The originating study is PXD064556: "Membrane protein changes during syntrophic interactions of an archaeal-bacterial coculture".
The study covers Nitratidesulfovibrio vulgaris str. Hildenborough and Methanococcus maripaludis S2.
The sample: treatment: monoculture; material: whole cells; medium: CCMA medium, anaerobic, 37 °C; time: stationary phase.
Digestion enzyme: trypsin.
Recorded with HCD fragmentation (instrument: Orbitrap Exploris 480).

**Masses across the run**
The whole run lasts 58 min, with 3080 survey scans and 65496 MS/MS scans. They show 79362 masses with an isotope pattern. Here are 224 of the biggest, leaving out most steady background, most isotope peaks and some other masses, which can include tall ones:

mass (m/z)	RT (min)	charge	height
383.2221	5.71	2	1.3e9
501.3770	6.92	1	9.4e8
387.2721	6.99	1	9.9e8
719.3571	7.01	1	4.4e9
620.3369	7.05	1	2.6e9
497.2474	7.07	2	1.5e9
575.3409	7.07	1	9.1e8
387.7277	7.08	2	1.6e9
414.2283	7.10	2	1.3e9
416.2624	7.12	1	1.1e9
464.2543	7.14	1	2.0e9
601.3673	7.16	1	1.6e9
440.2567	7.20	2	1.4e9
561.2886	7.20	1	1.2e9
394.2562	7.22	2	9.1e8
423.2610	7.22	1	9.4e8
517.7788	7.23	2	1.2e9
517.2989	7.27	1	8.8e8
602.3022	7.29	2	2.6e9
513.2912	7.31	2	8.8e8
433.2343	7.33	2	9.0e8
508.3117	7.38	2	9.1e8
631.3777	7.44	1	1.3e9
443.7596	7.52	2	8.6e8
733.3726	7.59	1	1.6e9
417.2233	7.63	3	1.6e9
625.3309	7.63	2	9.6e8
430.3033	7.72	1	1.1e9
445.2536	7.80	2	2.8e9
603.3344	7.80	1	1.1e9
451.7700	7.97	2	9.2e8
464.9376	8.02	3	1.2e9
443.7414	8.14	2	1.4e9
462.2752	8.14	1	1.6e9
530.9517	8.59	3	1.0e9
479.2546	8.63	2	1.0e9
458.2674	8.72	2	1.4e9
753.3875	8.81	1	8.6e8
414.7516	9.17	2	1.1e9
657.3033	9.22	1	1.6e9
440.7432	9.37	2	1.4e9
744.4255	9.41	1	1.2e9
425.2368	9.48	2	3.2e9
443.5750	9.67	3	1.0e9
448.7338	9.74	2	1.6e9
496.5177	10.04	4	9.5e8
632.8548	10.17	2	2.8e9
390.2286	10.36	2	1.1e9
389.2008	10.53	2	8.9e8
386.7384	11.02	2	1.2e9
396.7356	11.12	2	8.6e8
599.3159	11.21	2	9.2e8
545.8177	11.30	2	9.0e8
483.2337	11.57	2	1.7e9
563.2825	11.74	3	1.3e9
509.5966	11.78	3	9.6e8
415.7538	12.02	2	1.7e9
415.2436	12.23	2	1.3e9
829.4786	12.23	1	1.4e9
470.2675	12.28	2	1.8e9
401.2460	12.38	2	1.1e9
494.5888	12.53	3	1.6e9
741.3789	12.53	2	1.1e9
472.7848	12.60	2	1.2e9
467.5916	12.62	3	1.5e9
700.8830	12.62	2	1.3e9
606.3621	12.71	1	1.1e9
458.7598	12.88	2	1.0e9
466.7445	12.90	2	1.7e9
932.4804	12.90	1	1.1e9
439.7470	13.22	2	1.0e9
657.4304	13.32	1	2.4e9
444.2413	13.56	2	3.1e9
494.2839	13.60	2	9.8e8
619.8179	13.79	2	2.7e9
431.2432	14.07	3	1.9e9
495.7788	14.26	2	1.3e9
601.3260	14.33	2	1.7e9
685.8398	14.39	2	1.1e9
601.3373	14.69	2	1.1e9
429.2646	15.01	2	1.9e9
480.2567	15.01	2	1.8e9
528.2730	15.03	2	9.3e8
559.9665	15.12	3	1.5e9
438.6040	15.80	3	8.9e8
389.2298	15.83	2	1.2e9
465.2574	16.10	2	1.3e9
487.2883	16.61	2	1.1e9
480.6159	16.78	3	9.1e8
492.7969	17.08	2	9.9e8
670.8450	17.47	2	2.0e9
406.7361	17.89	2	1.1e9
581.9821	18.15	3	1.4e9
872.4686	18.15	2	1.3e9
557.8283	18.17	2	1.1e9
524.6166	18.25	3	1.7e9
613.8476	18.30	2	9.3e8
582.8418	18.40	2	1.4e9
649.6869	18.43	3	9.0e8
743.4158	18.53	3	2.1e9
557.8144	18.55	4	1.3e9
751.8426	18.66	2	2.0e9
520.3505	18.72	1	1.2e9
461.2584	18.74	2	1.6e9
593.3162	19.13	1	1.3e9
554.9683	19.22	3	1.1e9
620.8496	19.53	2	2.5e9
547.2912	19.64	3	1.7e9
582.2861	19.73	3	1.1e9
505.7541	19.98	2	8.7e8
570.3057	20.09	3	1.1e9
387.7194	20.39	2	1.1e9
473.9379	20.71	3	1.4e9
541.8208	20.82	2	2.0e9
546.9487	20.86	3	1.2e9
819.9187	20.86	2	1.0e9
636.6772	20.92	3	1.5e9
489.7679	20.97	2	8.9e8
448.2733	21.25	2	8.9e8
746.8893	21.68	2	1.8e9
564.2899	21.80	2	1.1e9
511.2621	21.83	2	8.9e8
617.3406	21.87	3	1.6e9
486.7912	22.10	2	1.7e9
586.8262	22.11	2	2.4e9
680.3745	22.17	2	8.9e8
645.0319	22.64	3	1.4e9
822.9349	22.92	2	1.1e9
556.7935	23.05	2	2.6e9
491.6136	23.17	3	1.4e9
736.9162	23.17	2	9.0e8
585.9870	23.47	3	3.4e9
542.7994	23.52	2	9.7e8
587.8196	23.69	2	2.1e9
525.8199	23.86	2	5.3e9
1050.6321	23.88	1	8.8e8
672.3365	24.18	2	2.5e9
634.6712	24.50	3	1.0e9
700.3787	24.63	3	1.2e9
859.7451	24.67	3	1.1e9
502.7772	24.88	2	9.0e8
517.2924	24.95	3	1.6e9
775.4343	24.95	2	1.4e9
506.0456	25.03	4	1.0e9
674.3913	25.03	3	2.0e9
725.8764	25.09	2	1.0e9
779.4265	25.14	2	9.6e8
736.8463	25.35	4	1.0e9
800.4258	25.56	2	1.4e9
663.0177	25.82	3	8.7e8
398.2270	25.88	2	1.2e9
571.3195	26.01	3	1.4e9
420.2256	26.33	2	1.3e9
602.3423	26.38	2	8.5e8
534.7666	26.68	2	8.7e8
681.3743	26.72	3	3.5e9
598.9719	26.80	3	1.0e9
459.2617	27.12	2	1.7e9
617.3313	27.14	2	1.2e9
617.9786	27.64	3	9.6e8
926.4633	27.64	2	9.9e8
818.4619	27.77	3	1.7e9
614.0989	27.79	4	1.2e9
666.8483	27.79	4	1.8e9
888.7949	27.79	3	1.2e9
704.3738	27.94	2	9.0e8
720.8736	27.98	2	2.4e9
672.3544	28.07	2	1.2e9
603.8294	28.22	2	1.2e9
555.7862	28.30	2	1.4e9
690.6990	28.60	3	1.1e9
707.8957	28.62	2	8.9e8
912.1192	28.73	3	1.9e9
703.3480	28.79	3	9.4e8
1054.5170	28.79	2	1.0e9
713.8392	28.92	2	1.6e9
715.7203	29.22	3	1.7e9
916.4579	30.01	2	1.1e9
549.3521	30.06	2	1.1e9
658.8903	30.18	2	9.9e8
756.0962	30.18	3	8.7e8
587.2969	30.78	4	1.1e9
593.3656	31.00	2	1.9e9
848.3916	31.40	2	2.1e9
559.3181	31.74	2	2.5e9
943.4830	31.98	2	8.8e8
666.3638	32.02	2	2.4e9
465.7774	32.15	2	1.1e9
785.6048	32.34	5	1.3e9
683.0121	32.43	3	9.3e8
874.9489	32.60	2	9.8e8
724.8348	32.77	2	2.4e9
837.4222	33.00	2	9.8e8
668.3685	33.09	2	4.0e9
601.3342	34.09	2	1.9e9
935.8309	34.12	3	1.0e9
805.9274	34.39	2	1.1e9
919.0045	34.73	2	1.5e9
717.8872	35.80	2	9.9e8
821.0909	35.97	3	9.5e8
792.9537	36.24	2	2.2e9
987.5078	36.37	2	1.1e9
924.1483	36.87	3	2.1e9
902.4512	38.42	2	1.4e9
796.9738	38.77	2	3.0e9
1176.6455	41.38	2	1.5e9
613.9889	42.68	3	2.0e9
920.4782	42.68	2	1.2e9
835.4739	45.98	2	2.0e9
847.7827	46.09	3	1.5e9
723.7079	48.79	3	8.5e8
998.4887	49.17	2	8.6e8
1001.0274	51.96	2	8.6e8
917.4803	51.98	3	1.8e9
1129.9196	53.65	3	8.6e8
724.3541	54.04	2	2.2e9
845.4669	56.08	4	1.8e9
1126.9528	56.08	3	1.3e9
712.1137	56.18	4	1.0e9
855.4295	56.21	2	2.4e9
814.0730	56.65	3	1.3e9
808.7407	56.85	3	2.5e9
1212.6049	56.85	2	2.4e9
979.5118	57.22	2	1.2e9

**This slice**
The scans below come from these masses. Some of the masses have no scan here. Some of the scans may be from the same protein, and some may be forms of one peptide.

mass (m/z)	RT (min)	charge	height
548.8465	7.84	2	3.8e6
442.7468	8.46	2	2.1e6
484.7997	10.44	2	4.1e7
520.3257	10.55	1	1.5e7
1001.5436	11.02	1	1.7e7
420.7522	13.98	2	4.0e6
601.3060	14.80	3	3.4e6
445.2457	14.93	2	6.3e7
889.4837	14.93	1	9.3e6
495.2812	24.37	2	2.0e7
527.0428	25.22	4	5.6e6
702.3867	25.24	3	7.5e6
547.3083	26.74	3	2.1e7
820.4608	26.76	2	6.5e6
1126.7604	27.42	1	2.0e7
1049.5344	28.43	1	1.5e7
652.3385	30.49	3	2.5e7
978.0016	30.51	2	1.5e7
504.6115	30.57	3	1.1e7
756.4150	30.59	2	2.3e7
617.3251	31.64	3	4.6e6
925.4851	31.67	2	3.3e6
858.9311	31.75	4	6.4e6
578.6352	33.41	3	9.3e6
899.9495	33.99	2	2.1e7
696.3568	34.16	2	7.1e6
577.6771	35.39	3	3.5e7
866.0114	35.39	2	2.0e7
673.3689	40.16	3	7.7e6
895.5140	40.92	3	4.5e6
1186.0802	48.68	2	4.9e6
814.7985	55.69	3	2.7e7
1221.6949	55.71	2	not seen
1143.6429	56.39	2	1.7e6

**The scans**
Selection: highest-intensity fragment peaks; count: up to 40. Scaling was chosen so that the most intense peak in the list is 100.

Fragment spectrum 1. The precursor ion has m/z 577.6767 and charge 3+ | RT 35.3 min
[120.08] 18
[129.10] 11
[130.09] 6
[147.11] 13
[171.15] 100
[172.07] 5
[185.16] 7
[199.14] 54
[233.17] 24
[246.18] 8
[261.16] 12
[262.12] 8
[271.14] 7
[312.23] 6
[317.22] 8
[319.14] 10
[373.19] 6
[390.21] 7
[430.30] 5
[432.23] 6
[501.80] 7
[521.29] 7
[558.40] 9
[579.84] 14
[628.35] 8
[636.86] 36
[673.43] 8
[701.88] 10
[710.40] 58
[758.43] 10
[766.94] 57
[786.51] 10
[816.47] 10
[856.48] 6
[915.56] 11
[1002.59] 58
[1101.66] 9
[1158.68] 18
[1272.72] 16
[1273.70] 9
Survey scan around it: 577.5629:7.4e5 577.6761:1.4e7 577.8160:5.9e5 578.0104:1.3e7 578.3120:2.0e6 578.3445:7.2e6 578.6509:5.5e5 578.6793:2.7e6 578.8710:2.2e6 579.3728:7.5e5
Matches: {"VVIFNGVSELDKLAVK": 0.99}
Peak assignments: 147.11 [y1], 246.18 [y2], 317.22 [y3], 430.30 [y4], 558.40 [y5], 673.43 [y6], 786.51 [y7], 915.56 [y8], 1002.59 [y9], 501.80 [y9 2+], 1101.66 [y10], 1158.68 [y11], 579.84 [y11 2+], 1272.72 [y12], 636.86 [y12 2+], 710.40 [y13 2+], 766.94 [y14 2+], 199.14 [b2], 312.23 [b3], 816.47 [b8], 129.10 [y1-H2O], 130.09 [y1-NH3], 628.35 [y12-NH3 2+], 701.88 [y13-NH3 2+], 758.43 [y14-NH3 2+], 171.15 [a2], 172.07 [int. NG], 233.17 [int. IF-CO], 261.16 [int. IF], 262.12 [int. FN], 271.14 [int. NGV], 319.14 [int. FNG], 432.23 [int. IFNG], 120.08 [imm(F)]

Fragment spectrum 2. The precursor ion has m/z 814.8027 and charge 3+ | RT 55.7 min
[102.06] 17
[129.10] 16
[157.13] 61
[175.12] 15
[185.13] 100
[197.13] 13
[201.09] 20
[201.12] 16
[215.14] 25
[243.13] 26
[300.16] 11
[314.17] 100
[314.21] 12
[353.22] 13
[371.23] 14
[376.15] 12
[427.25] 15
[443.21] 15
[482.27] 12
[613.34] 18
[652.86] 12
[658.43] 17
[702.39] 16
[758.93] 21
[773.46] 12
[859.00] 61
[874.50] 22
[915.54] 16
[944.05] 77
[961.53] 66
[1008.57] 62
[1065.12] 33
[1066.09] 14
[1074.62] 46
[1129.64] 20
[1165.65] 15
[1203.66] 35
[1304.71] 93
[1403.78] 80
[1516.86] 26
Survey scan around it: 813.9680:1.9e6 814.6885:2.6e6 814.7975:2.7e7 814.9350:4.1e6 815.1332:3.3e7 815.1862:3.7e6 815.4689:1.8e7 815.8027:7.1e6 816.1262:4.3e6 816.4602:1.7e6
Matches: {"LAELEGISLIVTELSTDELLKR": 0.99}
Peak assignments: 175.12 [y1], 658.43 [y5], 773.46 [y6], 874.50 [y7], 961.53 [y8], 1074.62 [y9], 1203.66 [y10], 1304.71 [y11], 652.86 [y11 2+], 1403.78 [y12], 702.39 [y12 2+], 1516.86 [y13], 758.93 [y13 2+], 859.00 [y15 2+], 915.54 [y16 2+], 944.05 [y17 2+], 1008.57 [y18 2+], 1065.12 [y19 2+], 1129.64 [y20 2+], 185.13 [b2], 314.17 [b3], 427.25 [b4], 157.13 [a2], 201.09 [int. AE], 201.12 [int. IS], 215.14 [int. EL-CO], 243.13 [int. EL], 300.16 [int. LEG], 314.21 [int. ISL], 371.23 [int. GISL], 102.06 [imm(E)]

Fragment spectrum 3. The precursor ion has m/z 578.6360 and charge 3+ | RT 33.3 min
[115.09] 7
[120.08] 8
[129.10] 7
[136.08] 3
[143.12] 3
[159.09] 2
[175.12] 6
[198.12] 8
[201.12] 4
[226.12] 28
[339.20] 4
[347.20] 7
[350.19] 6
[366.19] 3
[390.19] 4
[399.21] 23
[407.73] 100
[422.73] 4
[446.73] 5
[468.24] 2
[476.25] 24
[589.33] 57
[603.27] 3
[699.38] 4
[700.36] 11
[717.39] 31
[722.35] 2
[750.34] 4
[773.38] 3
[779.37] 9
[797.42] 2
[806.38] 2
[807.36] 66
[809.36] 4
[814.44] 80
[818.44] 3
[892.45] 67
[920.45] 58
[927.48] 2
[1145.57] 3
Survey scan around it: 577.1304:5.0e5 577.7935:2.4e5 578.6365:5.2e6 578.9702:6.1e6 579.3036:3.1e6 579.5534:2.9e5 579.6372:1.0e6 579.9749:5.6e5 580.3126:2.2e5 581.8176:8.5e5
Matches: {"WREMFGIPQIETAR": 0.99}
Peak assignments: 175.12 [y1], 347.20 [y3], 476.25 [y4], 589.33 [y5], 717.39 [y6], 814.44 [y7], 407.73 [y7 2+], 603.27 [b4], 750.34 [b5], 807.36 [b6], 920.45 [b7], 1145.57 [b9], 699.38 [y6-H2O], 700.36 [y6-NH3], 350.19 [y6-H2O 2+], 797.42 [y7-NH3], 399.21 [y7-NH3 2+], 722.35 [a5], 779.37 [a6], 892.45 [a7], 198.12 [int. PQ-CO], 226.12 [int. PQ], 339.20 [int. IPQ], 468.24 [int. PQIE], 120.08 [imm(F)], 159.09 [imm(W)]

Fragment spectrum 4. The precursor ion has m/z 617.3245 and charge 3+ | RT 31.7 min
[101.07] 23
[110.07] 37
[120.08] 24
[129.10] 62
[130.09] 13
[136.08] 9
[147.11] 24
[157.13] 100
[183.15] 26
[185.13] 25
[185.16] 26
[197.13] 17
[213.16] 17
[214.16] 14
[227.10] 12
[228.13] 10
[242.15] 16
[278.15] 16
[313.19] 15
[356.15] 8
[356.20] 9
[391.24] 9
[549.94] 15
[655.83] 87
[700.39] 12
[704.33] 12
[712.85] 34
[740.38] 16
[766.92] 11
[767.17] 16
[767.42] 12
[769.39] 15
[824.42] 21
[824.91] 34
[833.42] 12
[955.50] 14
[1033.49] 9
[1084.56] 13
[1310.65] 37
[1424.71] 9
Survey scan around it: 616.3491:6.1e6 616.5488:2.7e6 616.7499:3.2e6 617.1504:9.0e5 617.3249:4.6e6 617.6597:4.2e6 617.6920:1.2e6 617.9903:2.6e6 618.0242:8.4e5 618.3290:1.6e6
Matches: {"AIQLNPEESKYWLMK": 0.99}
Peak assignments: 147.11 [y1], 278.15 [y2], 391.24 [y3], 740.38 [y5], 955.50 [y7], 1084.56 [y8], 1310.65 [y10], 655.83 [y10 2+], 1424.71 [y11], 712.85 [y11 2+], 769.39 [y12 2+], 833.42 [y13 2+], 185.13 [b2], 313.19 [b3], 129.10 [y1-H2O], 130.09 [y1-NH3], 704.33 [y11-NH3 2+], 824.42 [y13-H2O 2+], 824.91 [y13-NH3 2+], 157.13 [a2], 214.16 [int. IQ-CO], 227.10 [int. PE], 228.13 [int. LN], 242.15 [int. IQ], 356.15 [int. PEE], 356.20 [int. QLN], 101.07 [imm(Q)], 136.08 [imm(Y)]

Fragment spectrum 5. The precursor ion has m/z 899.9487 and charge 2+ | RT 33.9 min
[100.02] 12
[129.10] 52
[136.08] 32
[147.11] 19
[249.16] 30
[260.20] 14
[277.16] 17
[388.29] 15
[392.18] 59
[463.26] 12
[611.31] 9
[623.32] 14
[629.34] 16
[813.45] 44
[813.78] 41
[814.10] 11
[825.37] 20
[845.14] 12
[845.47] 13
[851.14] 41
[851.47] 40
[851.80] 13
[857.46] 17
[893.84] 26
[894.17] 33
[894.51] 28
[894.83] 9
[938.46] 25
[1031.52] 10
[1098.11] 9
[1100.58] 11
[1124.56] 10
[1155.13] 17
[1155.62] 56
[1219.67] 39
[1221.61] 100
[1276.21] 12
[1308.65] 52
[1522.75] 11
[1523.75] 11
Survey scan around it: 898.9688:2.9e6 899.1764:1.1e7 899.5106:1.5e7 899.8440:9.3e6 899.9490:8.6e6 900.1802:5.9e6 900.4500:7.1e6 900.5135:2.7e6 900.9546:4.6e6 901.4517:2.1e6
Matches: {"YLDVSPSVISDYEVGR": 0.99}
Peak assignments: 623.32 [y5], 825.37 [y7], 938.46 [y8], 1124.56 [y10], 1221.61 [y11], 611.31 [y11 2+], 1308.65 [y12], 1522.75 [y14], 277.16 [b2], 392.18 [b3], 249.16 [a2], 136.08 [imm(Y)], 1523.75 [y14 isotope]

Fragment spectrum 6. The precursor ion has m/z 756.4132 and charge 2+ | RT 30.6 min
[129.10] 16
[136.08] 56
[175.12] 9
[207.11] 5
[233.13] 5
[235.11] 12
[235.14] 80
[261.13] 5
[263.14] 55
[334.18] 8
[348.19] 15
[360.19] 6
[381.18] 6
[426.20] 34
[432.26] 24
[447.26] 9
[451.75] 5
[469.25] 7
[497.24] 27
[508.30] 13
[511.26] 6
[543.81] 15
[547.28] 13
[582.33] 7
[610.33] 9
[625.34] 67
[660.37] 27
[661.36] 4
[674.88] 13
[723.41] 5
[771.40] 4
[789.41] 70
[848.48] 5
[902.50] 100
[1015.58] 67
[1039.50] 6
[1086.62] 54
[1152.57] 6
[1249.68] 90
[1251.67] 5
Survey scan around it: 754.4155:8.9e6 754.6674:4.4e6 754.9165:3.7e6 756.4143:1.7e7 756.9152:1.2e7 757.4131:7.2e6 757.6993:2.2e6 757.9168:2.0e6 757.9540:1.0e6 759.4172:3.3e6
Matches: {"YVYALLEIDKER": 0.99}
Peak assignments: 175.12 [y1], 432.26 [y3], 547.28 [y4], 660.37 [y5], 789.41 [y6], 902.50 [y7], 451.75 [y7 2+], 1015.58 [y8], 508.30 [y8 2+], 1086.62 [y9], 543.81 [y9 2+], 1249.68 [y10], 625.34 [y10 2+], 674.88 [y11 2+], 263.14 [b2], 426.20 [b3], 497.24 [b4], 610.33 [b5], 723.41 [b6], 771.40 [y6-H2O], 235.14 [a2], 469.25 [a4], 582.33 [a5], 207.11 [int. YA-CO], 235.11 [int. YA], 334.18 [int. VYA], 348.19 [int. YAL], 447.26 [int. VYAL], 136.08 [imm(Y)]

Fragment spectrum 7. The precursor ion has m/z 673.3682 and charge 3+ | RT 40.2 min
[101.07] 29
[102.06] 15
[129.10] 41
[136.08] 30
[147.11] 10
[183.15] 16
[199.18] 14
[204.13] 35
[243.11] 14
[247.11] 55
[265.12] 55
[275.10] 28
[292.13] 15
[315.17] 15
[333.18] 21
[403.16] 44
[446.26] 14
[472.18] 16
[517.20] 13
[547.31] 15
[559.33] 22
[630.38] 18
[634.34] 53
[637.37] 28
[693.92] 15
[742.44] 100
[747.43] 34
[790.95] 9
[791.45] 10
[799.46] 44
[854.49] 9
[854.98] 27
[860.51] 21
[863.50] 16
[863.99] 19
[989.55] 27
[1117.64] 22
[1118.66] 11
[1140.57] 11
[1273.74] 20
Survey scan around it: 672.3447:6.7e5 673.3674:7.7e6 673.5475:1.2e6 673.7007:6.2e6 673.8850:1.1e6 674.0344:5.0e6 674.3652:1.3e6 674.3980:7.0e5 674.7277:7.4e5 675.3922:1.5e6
Matches: {"EYQNPIGVKELLSTIEGK": 0.99}
Peak assignments: 147.11 [y1], 204.13 [y2], 333.18 [y3], 446.26 [y4], 547.31 [y5], 634.34 [y6], 747.43 [y7], 860.51 [y8], 989.55 [y9], 1117.64 [y10], 559.33 [y10 2+], 1273.74 [y12], 637.37 [y12 2+], 693.92 [y13 2+], 742.44 [y14 2+], 799.46 [y15 2+], 863.50 [y16 2+], 129.10 [y1-H2O], 315.17 [y3-H2O], 790.95 [y15-NH3 2+], 854.49 [y16-H2O 2+], 854.98 [y16-NH3 2+], 275.10 [b2-H2O], 403.16 [b3-H2O], 517.20 [b4-H2O], 1140.57 [b10-H2O], 102.06 [a1], 265.12 [a2], 243.11 [int. QN], 292.13 [int. YQ], 101.07 [imm(Q)], 136.08 [imm(Y)], 791.45 [y15-NH3 2+ isotope], 863.99 [y16 2+ isotope]

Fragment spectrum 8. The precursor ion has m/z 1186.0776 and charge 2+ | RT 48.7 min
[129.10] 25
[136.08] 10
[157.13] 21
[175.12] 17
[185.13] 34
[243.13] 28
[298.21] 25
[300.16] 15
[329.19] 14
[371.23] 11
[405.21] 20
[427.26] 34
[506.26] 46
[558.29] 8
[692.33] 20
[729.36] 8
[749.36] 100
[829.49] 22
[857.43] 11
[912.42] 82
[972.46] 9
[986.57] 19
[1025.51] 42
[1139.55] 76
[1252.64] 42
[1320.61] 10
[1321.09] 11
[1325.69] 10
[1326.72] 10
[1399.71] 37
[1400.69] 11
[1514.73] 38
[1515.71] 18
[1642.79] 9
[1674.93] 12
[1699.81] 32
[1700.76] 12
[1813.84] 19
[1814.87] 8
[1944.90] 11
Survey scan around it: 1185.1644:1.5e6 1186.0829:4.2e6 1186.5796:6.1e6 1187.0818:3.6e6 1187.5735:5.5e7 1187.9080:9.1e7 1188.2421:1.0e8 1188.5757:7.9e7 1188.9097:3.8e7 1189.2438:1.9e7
Matches: {"AILEMNGQDFLNLYGWTTER": 0.99}
Peak assignments: 175.12 [y1], 405.21 [y3], 506.26 [y4], 692.33 [y5], 749.36 [y6], 912.42 [y7], 1025.51 [y8], 1139.55 [y9], 1252.64 [y10], 1399.71 [y11], 1514.73 [y12], 1642.79 [y13], 1699.81 [y14], 1813.84 [y15], 1944.90 [y16], 185.13 [b2], 298.21 [b3], 427.26 [b4], 558.29 [b5], 729.36 [b7], 972.46 [b9], 157.13 [a2], 243.13 [int. LE], 136.08 [imm(Y)]

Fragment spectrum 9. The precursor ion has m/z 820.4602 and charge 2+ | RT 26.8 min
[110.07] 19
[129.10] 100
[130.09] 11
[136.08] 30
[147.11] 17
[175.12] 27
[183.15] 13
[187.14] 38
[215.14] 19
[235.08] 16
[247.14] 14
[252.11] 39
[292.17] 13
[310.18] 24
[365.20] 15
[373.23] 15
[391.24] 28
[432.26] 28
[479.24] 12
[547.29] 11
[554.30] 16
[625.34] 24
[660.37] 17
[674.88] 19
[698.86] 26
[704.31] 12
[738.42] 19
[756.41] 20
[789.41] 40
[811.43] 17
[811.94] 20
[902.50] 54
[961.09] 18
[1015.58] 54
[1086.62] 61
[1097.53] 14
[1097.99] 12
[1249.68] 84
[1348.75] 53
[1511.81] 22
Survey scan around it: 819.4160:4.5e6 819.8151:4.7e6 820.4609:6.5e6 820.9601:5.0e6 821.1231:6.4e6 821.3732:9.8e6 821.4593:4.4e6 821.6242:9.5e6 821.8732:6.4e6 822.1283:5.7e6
Relative to scan 6, this peptide measures about 128.09 Da heavier. Shared peaks include that scan's y4, y5, y6, y7, y8, y9, y10 and y11 2+. Shifted by that mass: scan 6's b2 to 391.24 (b3 here), b3 to 554.30 (b4 here), b4 to 625.34 (b5 here), b5 to 738.42 (b6 here).
Matches: {"KYVYALLEIDKER": 0.99}
Peak assignments: 175.12 [y1], 432.26 [y3], 547.29 [y4], 660.37 [y5], 789.41 [y6], 902.50 [y7], 1015.58 [y8], 1086.62 [y9], 1249.68 [y10], 1348.75 [y11], 674.88 [y11 2+], 1511.81 [y12], 756.41 [y12 2+], 292.17 [b2], 391.24 [b3], 554.30 [b4], 625.34 [b5], 738.42 [b6], 373.23 [b3-H2O], 811.94 [precursor-NH3 2+], 136.08 [imm(Y)]

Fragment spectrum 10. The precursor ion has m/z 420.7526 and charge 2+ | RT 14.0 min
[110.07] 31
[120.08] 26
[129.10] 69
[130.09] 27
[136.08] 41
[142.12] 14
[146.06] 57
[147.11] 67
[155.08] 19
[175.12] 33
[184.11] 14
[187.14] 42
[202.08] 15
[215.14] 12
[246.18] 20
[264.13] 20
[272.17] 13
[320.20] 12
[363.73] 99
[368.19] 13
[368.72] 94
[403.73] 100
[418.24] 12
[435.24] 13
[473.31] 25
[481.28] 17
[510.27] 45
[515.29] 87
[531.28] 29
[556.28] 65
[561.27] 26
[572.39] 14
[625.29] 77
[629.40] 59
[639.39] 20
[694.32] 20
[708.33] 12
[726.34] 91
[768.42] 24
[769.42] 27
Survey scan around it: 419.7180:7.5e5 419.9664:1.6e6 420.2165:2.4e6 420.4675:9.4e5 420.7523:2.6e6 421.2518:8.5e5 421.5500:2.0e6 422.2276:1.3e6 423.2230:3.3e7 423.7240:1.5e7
Matches: {"NPGVNIVK": 0.99}
Peak assignments: 147.11 [y1], 246.18 [y2], 473.31 [y4], 629.40 [y6], 363.73 [y7 2+], 368.19 [b4], 129.10 [y1-H2O], 130.09 [y1-NH3], 184.11 [a2], 481.28 [int. PGVNI]

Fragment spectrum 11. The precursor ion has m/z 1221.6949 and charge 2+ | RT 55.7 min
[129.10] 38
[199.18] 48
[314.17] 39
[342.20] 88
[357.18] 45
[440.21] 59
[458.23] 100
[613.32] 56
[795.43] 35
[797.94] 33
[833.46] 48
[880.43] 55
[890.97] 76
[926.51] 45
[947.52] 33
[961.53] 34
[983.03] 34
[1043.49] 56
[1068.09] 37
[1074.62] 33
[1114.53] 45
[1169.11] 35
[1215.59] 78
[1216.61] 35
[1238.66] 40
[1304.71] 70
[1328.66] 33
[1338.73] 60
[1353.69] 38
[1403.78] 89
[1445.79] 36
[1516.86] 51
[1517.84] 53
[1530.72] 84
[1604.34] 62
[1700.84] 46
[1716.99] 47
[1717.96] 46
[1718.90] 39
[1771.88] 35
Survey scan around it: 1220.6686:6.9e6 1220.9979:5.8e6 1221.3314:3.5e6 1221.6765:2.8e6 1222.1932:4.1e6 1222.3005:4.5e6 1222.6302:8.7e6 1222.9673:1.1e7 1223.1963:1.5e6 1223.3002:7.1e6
The same neutral mass as scan 2, in a different charge state and at about the same time. The peaks in common include scan 2's b3, y8, y9, y11, y12 and y13.
Matches: {"LAELEGISLIVTELSTDELLKR": 0.90}
Peak assignments: 961.53 [y8], 1074.62 [y9], 1304.71 [y11], 1403.78 [y12], 1516.86 [y13], 1716.99 [y15], 314.17 [b3], 613.32 [b6], 795.43 [b8-H2O]
Probable second peptide in the scan: SPTATPLDKELAEKLADIAGISDITAYGMEMLTAK, 3+, precursor 1222.30. Ions: 357.18 [b4], 458.23 [b5], 880.43 [y8], 1043.49 [y9], 1114.53 [y10], 1215.59 [y11], 1328.66 [y12], 1353.69 [b13], 1530.72 [y14]

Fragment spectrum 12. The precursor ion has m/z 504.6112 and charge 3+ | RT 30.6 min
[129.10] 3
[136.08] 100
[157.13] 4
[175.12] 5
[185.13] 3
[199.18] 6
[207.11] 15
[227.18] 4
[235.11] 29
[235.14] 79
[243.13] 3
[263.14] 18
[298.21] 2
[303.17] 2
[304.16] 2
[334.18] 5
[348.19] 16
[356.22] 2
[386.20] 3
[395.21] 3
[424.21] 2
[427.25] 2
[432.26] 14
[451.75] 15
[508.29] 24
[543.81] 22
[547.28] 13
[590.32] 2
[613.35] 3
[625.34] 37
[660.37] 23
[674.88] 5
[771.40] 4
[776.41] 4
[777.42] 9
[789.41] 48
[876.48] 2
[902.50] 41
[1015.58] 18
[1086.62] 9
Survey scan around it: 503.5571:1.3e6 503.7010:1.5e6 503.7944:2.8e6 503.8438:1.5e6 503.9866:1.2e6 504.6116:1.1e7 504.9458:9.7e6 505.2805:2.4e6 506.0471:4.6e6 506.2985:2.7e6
Same neutral mass as scan 6, at another charge and at about the same time. The peaks in common include scan 6's y7, y7 2+, y8, y8 2+, y9, y9 2+, y10 2+ and y11 2+.
Matches: {"YVYALLEIDKER": 0.99}
Peak assignments: 175.12 [y1], 304.16 [y2], 432.26 [y3], 547.28 [y4], 660.37 [y5], 789.41 [y6], 395.21 [y6 2+], 902.50 [y7], 451.75 [y7 2+], 1015.58 [y8], 508.29 [y8 2+], 1086.62 [y9], 543.81 [y9 2+], 625.34 [y10 2+], 674.88 [y11 2+], 263.14 [b2], 771.40 [y6-H2O], 386.20 [y6-H2O 2+], 235.14 [a2], 157.13 [int. AL-CO], 185.13 [int. AL], 199.18 [int. LL-CO], 207.11 [int. YA-CO], 227.18 [int. LL], 235.11 [int. YA], 243.13 [int. LE], 298.21 [int. ALL], 334.18 [int. VYA], 348.19 [int. YAL], 356.22 [int. LLE], 427.25 [int. ALLE], 136.08 [imm(Y)]

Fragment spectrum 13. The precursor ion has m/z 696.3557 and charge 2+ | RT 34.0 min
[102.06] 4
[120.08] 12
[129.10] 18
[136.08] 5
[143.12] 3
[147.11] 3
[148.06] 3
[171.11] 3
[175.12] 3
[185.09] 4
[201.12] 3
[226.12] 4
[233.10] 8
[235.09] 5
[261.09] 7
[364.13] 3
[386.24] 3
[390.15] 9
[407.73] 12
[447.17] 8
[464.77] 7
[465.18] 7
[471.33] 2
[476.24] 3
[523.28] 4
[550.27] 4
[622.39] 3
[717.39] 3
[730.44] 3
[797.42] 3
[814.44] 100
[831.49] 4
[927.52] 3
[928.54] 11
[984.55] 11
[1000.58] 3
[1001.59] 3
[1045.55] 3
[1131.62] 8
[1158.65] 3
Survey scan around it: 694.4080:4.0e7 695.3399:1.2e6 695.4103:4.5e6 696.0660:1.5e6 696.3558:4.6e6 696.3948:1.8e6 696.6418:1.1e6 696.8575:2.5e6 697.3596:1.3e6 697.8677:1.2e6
Relative to scan 3, this peptide measures about 342.19 Da lighter. The peaks in common include scan 3's y1, y6, y7 and y7 2+. Shifted by that mass: that scan's b4 to 261.09 (b2 here), b6 to 465.18 (b4 here).
Matches: {"EMFGIPQIETAR": 0.99}
Peak assignments: 175.12 [y1], 717.39 [y6], 814.44 [y7], 407.73 [y7 2+], 927.52 [y8], 984.55 [y9], 1131.62 [y10], 261.09 [b2], 465.18 [b4], 797.42 [y7-NH3], 390.15 [b3-H2O], 447.17 [b4-H2O], 102.06 [a1], 233.10 [a2], 143.12 [int. GI-CO], 171.11 [int. GI], 226.12 [int. PQ], 120.08 [imm(F)]

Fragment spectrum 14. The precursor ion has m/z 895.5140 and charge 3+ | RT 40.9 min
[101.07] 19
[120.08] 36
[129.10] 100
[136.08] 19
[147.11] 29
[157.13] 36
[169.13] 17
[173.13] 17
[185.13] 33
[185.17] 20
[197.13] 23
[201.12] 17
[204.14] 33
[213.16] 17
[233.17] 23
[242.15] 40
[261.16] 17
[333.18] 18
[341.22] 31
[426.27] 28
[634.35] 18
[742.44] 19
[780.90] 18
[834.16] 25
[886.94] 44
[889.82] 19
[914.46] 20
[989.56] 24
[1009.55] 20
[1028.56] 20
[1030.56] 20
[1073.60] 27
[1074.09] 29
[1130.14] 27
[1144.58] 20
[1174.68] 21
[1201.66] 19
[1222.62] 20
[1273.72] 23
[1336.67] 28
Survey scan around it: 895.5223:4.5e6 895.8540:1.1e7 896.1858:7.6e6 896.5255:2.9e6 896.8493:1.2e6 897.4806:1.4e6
Relative to scan 7, this peptide measures about 666.44 Da heavier. Recurring here: scan 7's y1, y2, y3, y6, y9 and y14 2+.
Matches: {"AILQIKEYQNPIGVKELLSTIEGK": 0.90}
Peak assignments: 147.11 [y1], 204.14 [y2], 333.18 [y3], 634.35 [y6], 989.56 [y9], 742.44 [y14 2+], 1009.55 [y18 2+], 1073.60 [y19 2+], 1130.14 [y20 2+], 185.13 [b2], 426.27 [b4], 1201.66 [b10], 129.10 [y1-H2O], 157.13 [a2], 101.07 [imm(Q)], 136.08 [imm(Y)]

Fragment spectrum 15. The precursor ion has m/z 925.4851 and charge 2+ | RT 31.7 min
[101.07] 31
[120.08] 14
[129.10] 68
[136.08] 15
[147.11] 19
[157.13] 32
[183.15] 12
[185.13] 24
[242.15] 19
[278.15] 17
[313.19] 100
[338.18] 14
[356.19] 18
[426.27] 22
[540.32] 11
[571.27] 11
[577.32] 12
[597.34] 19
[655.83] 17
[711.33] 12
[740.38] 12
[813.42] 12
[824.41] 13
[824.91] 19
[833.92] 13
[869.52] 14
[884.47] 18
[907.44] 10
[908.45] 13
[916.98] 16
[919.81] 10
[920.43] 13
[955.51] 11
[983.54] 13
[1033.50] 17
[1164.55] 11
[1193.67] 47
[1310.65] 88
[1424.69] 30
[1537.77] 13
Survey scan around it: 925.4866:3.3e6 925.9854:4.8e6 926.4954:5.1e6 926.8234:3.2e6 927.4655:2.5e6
Same neutral mass as scan 4, at another charge and at about the same time. Recurring here: scan 4's b3, y1, y2, y5, y7, y10, y10 2+ and y11.
Matches: {"AIQLNPEESKYWLMK": 0.99}
Peak assignments: 147.11 [y1], 278.15 [y2], 577.32 [y4], 740.38 [y5], 955.51 [y7], 1310.65 [y10], 655.83 [y10 2+], 1424.69 [y11], 1537.77 [y12], 185.13 [b2], 313.19 [b3], 426.27 [b4], 540.32 [b5], 129.10 [y1-H2O], 824.41 [y13-H2O 2+], 824.91 [y13-NH3 2+], 157.13 [a2], 242.15 [int. IQ], 356.19 [int. QLN], 101.07 [imm(Q)], 136.08 [imm(Y)]

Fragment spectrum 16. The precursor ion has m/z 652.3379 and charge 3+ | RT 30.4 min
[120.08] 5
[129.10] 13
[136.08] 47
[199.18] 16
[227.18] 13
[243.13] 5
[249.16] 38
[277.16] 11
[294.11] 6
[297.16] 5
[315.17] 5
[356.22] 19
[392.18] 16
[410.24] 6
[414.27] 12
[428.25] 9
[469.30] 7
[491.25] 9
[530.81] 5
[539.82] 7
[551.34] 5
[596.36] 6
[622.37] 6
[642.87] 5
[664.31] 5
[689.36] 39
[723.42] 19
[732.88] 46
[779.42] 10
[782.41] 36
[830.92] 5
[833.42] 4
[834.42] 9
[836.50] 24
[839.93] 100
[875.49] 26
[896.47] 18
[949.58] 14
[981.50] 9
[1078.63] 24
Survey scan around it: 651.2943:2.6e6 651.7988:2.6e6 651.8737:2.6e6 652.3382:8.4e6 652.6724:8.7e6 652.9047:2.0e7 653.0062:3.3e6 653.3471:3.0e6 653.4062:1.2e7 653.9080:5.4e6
Relative to scan 5, this peptide measures about 156.11 Da heavier. The peaks in common include that scan's b2 and b3. Shifted by that mass, divided by the ion's charge: scan 5's y5 to 779.42 (y6 here), y11 2+ to 689.36 (y12 2+ here).
Matches: {"YLDVSPSVISDYEVGRR": 0.90}
Peak assignments: 779.42 [y6], 689.36 [y12 2+], 732.88 [y13 2+], 782.41 [y14 2+], 839.93 [y15 2+], 896.47 [y16 2+], 277.16 [b2], 392.18 [b3], 491.25 [b4], 830.92 [y15-H2O 2+], 249.16 [a2], 136.08 [imm(Y)]
Probable second peptide in the scan: ILEILTAHPLGK, 2+, precursor 652.90. Ions: 227.18 [b2], 356.22 [b3], 414.27 [y4], 469.30 [b4], 551.34 [y5], 622.37 [y6], 723.42 [y7], 836.50 [y8], 949.58 [y9], 1078.63 [y10]

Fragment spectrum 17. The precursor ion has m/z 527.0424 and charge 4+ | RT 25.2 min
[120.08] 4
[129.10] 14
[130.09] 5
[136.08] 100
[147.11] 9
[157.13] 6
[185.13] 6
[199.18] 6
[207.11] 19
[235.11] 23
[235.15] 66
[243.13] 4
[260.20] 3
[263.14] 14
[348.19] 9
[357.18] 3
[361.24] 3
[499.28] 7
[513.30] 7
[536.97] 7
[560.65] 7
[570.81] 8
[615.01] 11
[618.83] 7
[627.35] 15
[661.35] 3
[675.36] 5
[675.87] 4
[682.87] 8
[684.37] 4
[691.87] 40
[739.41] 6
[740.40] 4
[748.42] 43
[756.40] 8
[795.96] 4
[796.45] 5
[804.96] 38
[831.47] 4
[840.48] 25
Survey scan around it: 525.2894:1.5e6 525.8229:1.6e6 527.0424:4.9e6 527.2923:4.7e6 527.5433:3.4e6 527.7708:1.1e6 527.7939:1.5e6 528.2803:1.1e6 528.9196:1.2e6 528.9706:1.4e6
Compared with scan 6, the neutral mass is about 593.33 Da heavier. Recurring here: scan 6's b2. Moved by the same mass, divided by the ion's charge: scan 6's y7 2+ to 748.42 (y13 2+ here), y8 2+ to 804.96 (y14 2+ here), y9 2+ to 840.48 (y15 2+ here).
Matches: {"YVYALLEIDKERGGHTIK": 0.99}
Peak assignments: 147.11 [y1], 260.20 [y2], 361.24 [y3], 513.30 [y9 2+], 570.81 [y10 2+], 627.35 [y11 2+], 691.87 [y12 2+], 748.42 [y13 2+], 499.28 [y13 3+], 804.96 [y14 2+], 536.97 [y14 3+], 840.48 [y15 2+], 560.65 [y15 3+], 615.01 [y16 3+], 263.14 [b2], 129.10 [y1-H2O], 130.09 [y1-NH3], 682.87 [y12-H2O 2+], 739.41 [y13-H2O 2+], 795.96 [y14-H2O 2+], 796.45 [y14-NH3 2+], 831.47 [y15-H2O 2+], 235.15 [a2], 157.13 [int. AL-CO], 185.13 [int. AL], 207.11 [int. YA-CO], 235.11 [int. YA], 243.13 [int. LE], 348.19 [int. YAL], 136.08 [imm(Y)]

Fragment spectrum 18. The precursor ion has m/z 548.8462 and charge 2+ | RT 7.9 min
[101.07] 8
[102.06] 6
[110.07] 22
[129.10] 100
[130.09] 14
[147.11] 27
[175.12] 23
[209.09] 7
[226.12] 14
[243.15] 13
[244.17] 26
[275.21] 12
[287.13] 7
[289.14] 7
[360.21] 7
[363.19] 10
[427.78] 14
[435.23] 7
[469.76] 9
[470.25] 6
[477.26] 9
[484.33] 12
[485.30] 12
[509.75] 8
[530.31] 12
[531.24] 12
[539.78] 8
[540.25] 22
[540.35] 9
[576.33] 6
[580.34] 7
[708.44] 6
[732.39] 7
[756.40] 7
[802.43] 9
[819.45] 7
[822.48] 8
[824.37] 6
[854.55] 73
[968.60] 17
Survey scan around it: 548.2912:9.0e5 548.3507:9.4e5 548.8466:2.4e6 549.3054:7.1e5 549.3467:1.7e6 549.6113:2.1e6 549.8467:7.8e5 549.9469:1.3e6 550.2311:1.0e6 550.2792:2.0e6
Matches: {"KNPGVNIVKK": 0.90}
Peak assignments: 147.11 [y1], 275.21 [y2], 854.55 [y8], 427.78 [y8 2+], 968.60 [y9], 243.15 [b2], 822.48 [b8], 129.10 [y1-H2O], 130.09 [y1-NH3], 226.12 [b2-NH3], 580.34 [int. PGVNIV]

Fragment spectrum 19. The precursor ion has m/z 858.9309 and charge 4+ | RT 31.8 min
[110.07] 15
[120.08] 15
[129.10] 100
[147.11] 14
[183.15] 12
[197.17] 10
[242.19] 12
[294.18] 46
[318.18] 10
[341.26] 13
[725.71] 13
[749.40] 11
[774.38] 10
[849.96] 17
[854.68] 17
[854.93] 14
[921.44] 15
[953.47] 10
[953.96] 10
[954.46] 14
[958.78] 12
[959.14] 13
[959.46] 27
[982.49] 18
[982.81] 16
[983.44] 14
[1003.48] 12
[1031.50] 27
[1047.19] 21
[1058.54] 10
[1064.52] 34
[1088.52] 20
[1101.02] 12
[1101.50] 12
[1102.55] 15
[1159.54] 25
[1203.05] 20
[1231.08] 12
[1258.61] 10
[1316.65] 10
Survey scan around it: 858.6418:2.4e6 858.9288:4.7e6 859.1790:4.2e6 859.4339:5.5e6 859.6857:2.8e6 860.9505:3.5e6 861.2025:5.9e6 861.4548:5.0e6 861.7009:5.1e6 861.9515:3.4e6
Matches: no peptide assigned

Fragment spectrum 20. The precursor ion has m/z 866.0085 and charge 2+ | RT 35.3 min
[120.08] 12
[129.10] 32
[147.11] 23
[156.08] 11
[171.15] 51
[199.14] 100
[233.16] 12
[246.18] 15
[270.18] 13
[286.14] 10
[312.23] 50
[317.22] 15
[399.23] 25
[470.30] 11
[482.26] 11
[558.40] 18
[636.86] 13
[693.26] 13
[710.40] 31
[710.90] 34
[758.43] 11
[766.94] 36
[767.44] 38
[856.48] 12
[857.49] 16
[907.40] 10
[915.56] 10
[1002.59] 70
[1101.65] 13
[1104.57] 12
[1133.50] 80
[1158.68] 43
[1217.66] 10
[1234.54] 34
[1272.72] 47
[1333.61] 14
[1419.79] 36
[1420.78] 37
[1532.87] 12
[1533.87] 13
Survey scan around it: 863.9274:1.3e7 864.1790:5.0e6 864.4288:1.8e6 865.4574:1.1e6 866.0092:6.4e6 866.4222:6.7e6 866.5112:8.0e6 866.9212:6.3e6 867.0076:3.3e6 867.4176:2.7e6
Same neutral mass as scan 1, at another charge and at about the same time. The peaks in common include scan 1's y8, y9, y10, y11, y12, y12 2+, y13 2+ and y14 2+.
Matches: {"VVIFNGVSELDKLAVK": 0.99}
Peak assignments: 147.11 [y1], 246.18 [y2], 317.22 [y3], 558.40 [y5], 915.56 [y8], 1002.59 [y9], 1101.65 [y10], 1158.68 [y11], 1272.72 [y12], 636.86 [y12 2+], 1419.79 [y13], 710.40 [y13 2+], 1532.87 [y14], 766.94 [y14 2+], 199.14 [b2], 312.23 [b3], 129.10 [y1-H2O], 758.43 [y14-NH3 2+], 171.15 [a2], 857.49 [precursor-NH3 2+], 470.30 [int. LDKL], 120.08 [imm(F)], 710.90 [y13 2+ isotope], 767.44 [y14 2+ isotope], 1420.78 [y13 isotope], 1533.87 [y14 isotope]

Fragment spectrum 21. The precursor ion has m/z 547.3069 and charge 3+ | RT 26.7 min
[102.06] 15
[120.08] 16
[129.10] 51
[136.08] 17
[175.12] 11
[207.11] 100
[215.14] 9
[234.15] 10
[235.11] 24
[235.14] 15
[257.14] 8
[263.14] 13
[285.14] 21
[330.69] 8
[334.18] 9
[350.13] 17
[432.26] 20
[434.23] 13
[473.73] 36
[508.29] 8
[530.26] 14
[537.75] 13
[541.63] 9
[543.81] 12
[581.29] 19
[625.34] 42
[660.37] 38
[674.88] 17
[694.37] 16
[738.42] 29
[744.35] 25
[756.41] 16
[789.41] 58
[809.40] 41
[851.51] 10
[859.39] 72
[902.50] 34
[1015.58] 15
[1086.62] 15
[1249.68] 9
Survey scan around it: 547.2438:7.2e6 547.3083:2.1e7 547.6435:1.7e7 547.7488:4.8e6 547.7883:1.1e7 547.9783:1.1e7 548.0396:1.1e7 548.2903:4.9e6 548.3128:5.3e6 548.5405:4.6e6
The same neutral mass as scan 9, in a different charge state and at about the same time. The peaks in common include scan 9's y5, y6, y7, y8, y9, y10, y11 2+ and y12 2+.
Matches: {"KYVYALLEIDKER": 0.99}
Peak assignments: 175.12 [y1], 432.26 [y3], 660.37 [y5], 330.69 [y5 2+], 789.41 [y6], 902.50 [y7], 1015.58 [y8], 508.29 [y8 2+], 1086.62 [y9], 543.81 [y9 2+], 1249.68 [y10], 674.88 [y11 2+], 756.41 [y12 2+], 625.34 [b5], 738.42 [b6], 851.51 [b7], 530.26 [y4-NH3], 541.63 [precursor-NH3 3+], 235.14 [int. YV-CO], 263.14 [int. YV], 334.18 [int. VYA], 102.06 [imm(E)], 136.08 [imm(Y)]
Probable second peptide in the scan: SFDYFAESK, 2+, precursor 547.24. Ions: 234.15 [y2], 235.11 [b2], 350.13 [b3], 434.23 [y4], 581.29 [y5], 859.39 [y7]

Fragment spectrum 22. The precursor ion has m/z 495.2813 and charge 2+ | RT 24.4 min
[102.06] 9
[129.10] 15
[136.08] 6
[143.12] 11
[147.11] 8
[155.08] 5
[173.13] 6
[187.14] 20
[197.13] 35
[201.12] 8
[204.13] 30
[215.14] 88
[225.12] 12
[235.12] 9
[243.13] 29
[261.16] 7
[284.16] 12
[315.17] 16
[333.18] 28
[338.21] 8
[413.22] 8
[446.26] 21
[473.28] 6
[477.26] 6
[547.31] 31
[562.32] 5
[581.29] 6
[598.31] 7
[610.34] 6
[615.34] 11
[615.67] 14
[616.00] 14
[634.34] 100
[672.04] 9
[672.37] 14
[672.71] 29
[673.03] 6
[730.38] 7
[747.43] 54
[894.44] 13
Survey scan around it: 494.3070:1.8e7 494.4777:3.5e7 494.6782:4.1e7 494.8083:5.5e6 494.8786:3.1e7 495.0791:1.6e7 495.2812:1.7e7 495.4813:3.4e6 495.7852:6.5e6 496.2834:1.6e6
Compared with scan 7, this peptide measures about 1028.53 Da lighter. Recurring here: scan 7's y1, y2, y3, y4, y5, y6 and y7.
Matches: {"ELLSTIEGK": 0.99}
Peak assignments: 147.11 [y1], 204.13 [y2], 333.18 [y3], 446.26 [y4], 547.31 [y5], 634.34 [y6], 747.43 [y7], 243.13 [b2], 129.10 [y1-H2O], 315.17 [y3-H2O], 225.12 [b2-H2O], 338.21 [b3-H2O], 102.06 [a1], 215.14 [a2], 173.13 [int. LS-CO], 201.12 [int. LS]

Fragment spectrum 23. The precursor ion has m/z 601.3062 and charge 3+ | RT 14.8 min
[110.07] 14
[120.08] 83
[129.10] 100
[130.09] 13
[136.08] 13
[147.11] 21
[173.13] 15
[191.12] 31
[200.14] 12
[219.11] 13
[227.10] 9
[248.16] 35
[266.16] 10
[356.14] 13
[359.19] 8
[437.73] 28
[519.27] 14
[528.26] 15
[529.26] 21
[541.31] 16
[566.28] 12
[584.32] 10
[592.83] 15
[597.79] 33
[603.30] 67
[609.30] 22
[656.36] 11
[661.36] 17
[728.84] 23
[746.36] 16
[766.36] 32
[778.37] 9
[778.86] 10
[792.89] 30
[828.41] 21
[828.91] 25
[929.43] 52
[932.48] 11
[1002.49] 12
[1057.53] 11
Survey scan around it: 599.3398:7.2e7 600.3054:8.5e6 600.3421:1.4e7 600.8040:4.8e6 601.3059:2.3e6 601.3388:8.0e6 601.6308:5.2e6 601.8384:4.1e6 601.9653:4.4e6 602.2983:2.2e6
Matches: no confident match

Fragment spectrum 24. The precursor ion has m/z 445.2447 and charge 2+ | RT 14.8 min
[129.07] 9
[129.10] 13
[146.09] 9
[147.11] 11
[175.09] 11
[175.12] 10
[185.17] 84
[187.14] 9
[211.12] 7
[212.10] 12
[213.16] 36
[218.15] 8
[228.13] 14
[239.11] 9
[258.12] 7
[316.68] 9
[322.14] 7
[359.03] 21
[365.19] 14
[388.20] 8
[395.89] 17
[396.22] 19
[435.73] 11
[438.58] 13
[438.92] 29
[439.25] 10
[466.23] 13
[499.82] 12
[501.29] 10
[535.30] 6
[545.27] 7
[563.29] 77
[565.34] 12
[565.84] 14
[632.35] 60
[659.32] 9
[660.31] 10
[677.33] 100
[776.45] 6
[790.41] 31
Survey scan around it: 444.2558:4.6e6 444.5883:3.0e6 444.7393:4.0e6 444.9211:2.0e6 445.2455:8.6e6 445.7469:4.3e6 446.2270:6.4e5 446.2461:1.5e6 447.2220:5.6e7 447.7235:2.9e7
Matches: {"VLNPTSMK": 0.99}
Peak assignments: 147.11 [y1], 365.19 [y3], 466.23 [y4], 563.29 [y5], 677.33 [y6], 790.41 [y7], 213.16 [b2], 129.10 [y1-H2O], 545.27 [y5-H2O], 659.32 [y6-H2O], 660.31 [y6-NH3], 185.17 [a2], 212.10 [int. NP], 228.13 [int. LN]

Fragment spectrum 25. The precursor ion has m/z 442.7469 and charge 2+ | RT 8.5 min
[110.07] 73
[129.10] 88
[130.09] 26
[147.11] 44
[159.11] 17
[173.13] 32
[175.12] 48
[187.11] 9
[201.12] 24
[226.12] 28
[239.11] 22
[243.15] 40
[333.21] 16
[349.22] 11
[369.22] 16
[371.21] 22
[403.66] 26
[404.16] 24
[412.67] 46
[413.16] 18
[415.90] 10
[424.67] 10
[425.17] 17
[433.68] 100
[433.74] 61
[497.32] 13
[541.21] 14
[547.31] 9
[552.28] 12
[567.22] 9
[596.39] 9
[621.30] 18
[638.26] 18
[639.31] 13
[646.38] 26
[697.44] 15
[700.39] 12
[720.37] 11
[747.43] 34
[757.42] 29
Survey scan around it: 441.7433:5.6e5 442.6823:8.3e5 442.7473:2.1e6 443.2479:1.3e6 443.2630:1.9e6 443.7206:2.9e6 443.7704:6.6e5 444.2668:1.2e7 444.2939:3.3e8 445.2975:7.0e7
Matches: {"HTVVDSVK": 0.99}
Peak assignments: 147.11 [y1], 333.21 [y3], 547.31 [y5], 646.38 [y6], 747.43 [y7], 239.11 [b2], 552.28 [b5], 639.31 [b6], 129.10 [y1-H2O], 130.09 [y1-NH3], 621.30 [b6-H2O], 720.37 [b7-H2O], 433.74 [precursor-H2O 2+], 110.07 [imm(H)]

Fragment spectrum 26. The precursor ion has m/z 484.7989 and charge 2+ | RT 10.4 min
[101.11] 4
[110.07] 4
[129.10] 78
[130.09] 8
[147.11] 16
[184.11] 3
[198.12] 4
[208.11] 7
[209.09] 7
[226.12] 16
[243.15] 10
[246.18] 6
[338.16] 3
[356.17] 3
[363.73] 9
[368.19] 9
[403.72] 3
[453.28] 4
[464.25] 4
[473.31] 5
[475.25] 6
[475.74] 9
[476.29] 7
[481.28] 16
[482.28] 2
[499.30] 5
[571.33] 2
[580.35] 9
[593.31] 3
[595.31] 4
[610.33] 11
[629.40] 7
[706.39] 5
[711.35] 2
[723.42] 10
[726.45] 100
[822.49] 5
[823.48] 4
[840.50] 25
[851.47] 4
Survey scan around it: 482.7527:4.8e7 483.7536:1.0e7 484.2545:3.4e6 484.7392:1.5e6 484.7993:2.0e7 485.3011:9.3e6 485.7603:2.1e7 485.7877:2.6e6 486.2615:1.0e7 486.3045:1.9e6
Against scan 10, the neutral mass is about 128.09 Da heavier. The peaks in common include scan 10's y1, y2, y4, y6 and y7 2+.
Matches: {"KNPGVNIVK": 0.99}
Peak assignments: 147.11 [y1], 246.18 [y2], 473.31 [y4], 629.40 [y6], 726.45 [y7], 363.73 [y7 2+], 840.50 [y8], 243.15 [b2], 610.33 [b6], 723.42 [b7], 822.49 [b8], 129.10 [y1-H2O], 130.09 [y1-NH3], 226.12 [b2-NH3], 593.31 [b6-NH3], 706.39 [b7-NH3], 101.11 [a1], 368.19 [int. NPGV], 481.28 [int. PGVNI], 580.35 [int. PGVNIV]

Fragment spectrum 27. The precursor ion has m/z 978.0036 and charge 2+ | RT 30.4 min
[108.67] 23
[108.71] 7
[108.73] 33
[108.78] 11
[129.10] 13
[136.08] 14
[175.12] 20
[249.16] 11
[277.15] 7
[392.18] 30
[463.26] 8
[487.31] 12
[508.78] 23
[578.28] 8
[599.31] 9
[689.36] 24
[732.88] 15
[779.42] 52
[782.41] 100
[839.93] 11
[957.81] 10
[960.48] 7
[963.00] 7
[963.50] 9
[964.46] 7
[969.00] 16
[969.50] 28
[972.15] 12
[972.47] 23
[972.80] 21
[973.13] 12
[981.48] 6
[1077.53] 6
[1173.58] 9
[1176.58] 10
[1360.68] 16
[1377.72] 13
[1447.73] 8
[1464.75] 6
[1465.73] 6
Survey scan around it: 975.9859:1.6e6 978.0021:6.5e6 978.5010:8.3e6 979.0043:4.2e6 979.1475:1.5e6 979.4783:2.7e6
Same neutral mass as scan 16, in a different charge state and at about the same time. Recurring here: that scan's b2, b3, y6, y12 2+, y13 2+, y14 2+ and y15 2+.
Matches: {"YLDVSPSVISDYEVGRR": 0.99}
Peak assignments: 175.12 [y1], 487.31 [y4], 779.42 [y6], 981.48 [y8], 1377.72 [y12], 689.36 [y12 2+], 1464.75 [y13], 732.88 [y13 2+], 782.41 [y14 2+], 839.93 [y15 2+], 277.15 [b2], 392.18 [b3], 578.28 [b5], 1176.58 [b11], 964.46 [y8-NH3], 1077.53 [y9-NH3], 1360.68 [y12-NH3], 1447.73 [y13-NH3], 249.16 [a2], 969.00 [precursor-H2O 2+], 969.50 [precursor-NH3 2+], 599.31 [int. PSVISD], 136.08 [imm(Y)]

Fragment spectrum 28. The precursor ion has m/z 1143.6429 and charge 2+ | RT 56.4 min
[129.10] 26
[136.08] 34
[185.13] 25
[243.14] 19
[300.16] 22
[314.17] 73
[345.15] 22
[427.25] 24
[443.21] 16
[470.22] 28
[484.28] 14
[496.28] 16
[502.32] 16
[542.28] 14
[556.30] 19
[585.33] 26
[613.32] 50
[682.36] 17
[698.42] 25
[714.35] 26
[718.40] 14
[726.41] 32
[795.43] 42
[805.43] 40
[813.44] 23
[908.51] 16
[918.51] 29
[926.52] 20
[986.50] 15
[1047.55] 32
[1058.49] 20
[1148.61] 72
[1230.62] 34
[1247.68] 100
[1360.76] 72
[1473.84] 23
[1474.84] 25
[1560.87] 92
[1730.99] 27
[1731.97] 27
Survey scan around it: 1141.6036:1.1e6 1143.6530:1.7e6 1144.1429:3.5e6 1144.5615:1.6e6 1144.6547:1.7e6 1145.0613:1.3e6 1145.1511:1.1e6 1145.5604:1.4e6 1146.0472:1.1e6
Relative to scan 11, this peptide measures about 156.10 Da lighter. Shared peaks include scan 11's b3 and b6. Shifted by that mass: that scan's y8 to 805.43 (y7 here), y9 to 918.51 (y8 here), y11 to 1148.61 (y10 here), y12 to 1247.68 (y11 here), y13 to 1360.76 (y12 here).
Matches: {"LAELEGISLIVTELSTDELLK": 0.99}
Peak assignments: 502.32 [y4], 718.40 [y6], 805.43 [y7], 918.51 [y8], 1047.55 [y9], 1148.61 [y10], 1247.68 [y11], 1360.76 [y12], 1473.84 [y13], 1560.87 [y14], 1730.99 [y16], 185.13 [b2], 314.17 [b3], 427.25 [b4], 556.30 [b5], 613.32 [b6], 726.41 [b7], 813.44 [b8], 926.52 [b9], 129.10 [y1-H2O], 795.43 [b8-H2O], 908.51 [b9-H2O], 243.14 [int. EL], 300.16 [int. LEG], 443.21 [int. AELE], 1474.84 [y13 isotope]

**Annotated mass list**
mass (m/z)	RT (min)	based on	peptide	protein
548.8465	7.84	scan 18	KNPGVNIVKK	HTH cro/C1-type domain-containing protein (Q6LXY4)
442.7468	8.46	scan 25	HTVVDSVK	HTH cro/C1-type domain-containing protein (Q6LXY4)
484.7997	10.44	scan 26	KNPGVNIVK	HTH cro/C1-type domain-containing protein (Q6LXY4)
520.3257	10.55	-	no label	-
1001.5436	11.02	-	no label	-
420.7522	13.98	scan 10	NPGVNIVK	HTH cro/C1-type domain-containing protein (Q6LXY4)
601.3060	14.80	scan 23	no label	-
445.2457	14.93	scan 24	VLNPTSMK	HTH cro/C1-type domain-containing protein (Q6LXY4)
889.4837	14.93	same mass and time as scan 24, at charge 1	VLNPTSMK	HTH cro/C1-type domain-containing protein (Q6LXY4)
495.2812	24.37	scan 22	ELLSTIEGK	HTH cro/C1-type domain-containing protein (Q6LXY4)
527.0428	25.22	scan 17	YVYALLEIDKERGGHTIK	HTH cro/C1-type domain-containing protein (Q6LXY4)
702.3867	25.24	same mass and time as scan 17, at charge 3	YVYALLEIDKERGGHTIK	HTH cro/C1-type domain-containing protein (Q6LXY4)
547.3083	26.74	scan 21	KYVYALLEIDKER	HTH cro/C1-type domain-containing protein (Q6LXY4)
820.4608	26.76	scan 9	KYVYALLEIDKER	HTH cro/C1-type domain-containing protein (Q6LXY4)
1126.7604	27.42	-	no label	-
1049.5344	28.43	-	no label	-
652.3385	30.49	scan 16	YLDVSPSVISDYEVGRR	HTH cro/C1-type domain-containing protein (Q6LXY4)
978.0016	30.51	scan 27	YLDVSPSVISDYEVGRR	HTH cro/C1-type domain-containing protein (Q6LXY4)
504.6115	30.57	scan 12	YVYALLEIDKER	HTH cro/C1-type domain-containing protein (Q6LXY4)
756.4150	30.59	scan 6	YVYALLEIDKER	HTH cro/C1-type domain-containing protein (Q6LXY4)
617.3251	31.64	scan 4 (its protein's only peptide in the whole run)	AIQLNPEESKYWLMK	TPR repeat (Q6LY49) (rests on one peptide)
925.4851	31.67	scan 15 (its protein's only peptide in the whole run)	AIQLNPEESKYWLMK	TPR repeat (Q6LY49) (rests on one peptide)
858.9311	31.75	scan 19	no label	-
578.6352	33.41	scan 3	WREMFGIPQIETAR	HTH cro/C1-type domain-containing protein (Q6LXY4)
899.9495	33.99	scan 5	YLDVSPSVISDYEVGR	HTH cro/C1-type domain-containing protein (Q6LXY4)
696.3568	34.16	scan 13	EMFGIPQIETAR	HTH cro/C1-type domain-containing protein (Q6LXY4)
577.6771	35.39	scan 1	VVIFNGVSELDKLAVK	HTH cro/C1-type domain-containing protein (Q6LXY4)
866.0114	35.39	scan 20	VVIFNGVSELDKLAVK	HTH cro/C1-type domain-containing protein (Q6LXY4)
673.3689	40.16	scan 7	EYQNPIGVKELLSTIEGK	HTH cro/C1-type domain-containing protein (Q6LXY4)
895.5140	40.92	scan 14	AILQIKEYQNPIGVKELLSTIEGK	HTH cro/C1-type domain-containing protein (Q6LXY4)
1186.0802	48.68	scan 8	AILEMNGQDFLNLYGWTTER	HTH cro/C1-type domain-containing protein (Q6LXY4)
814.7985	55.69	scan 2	LAELEGISLIVTELSTDELLKR	HTH cro/C1-type domain-containing protein (Q6LXY4)
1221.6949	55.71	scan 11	LAELEGISLIVTELSTDELLKR	HTH cro/C1-type domain-containing protein (Q6LXY4)
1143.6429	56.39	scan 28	LAELEGISLIVTELSTDELLK	HTH cro/C1-type domain-containing protein (Q6LXY4)

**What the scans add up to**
- Scans 1, 2, 3, 5, 6, 7, 8, 9, 10, 11, 12, 13, 14, 16, 17, 18, 20, 21, 22, 24, 25, 26, 27 and 28: 19 peptides of HTH cro/C1-type domain-containing protein (MMP1210, Q6LXY4). These scans cover residues 25-83, 88-119, 134-161 and 187-224 of its 229 residues.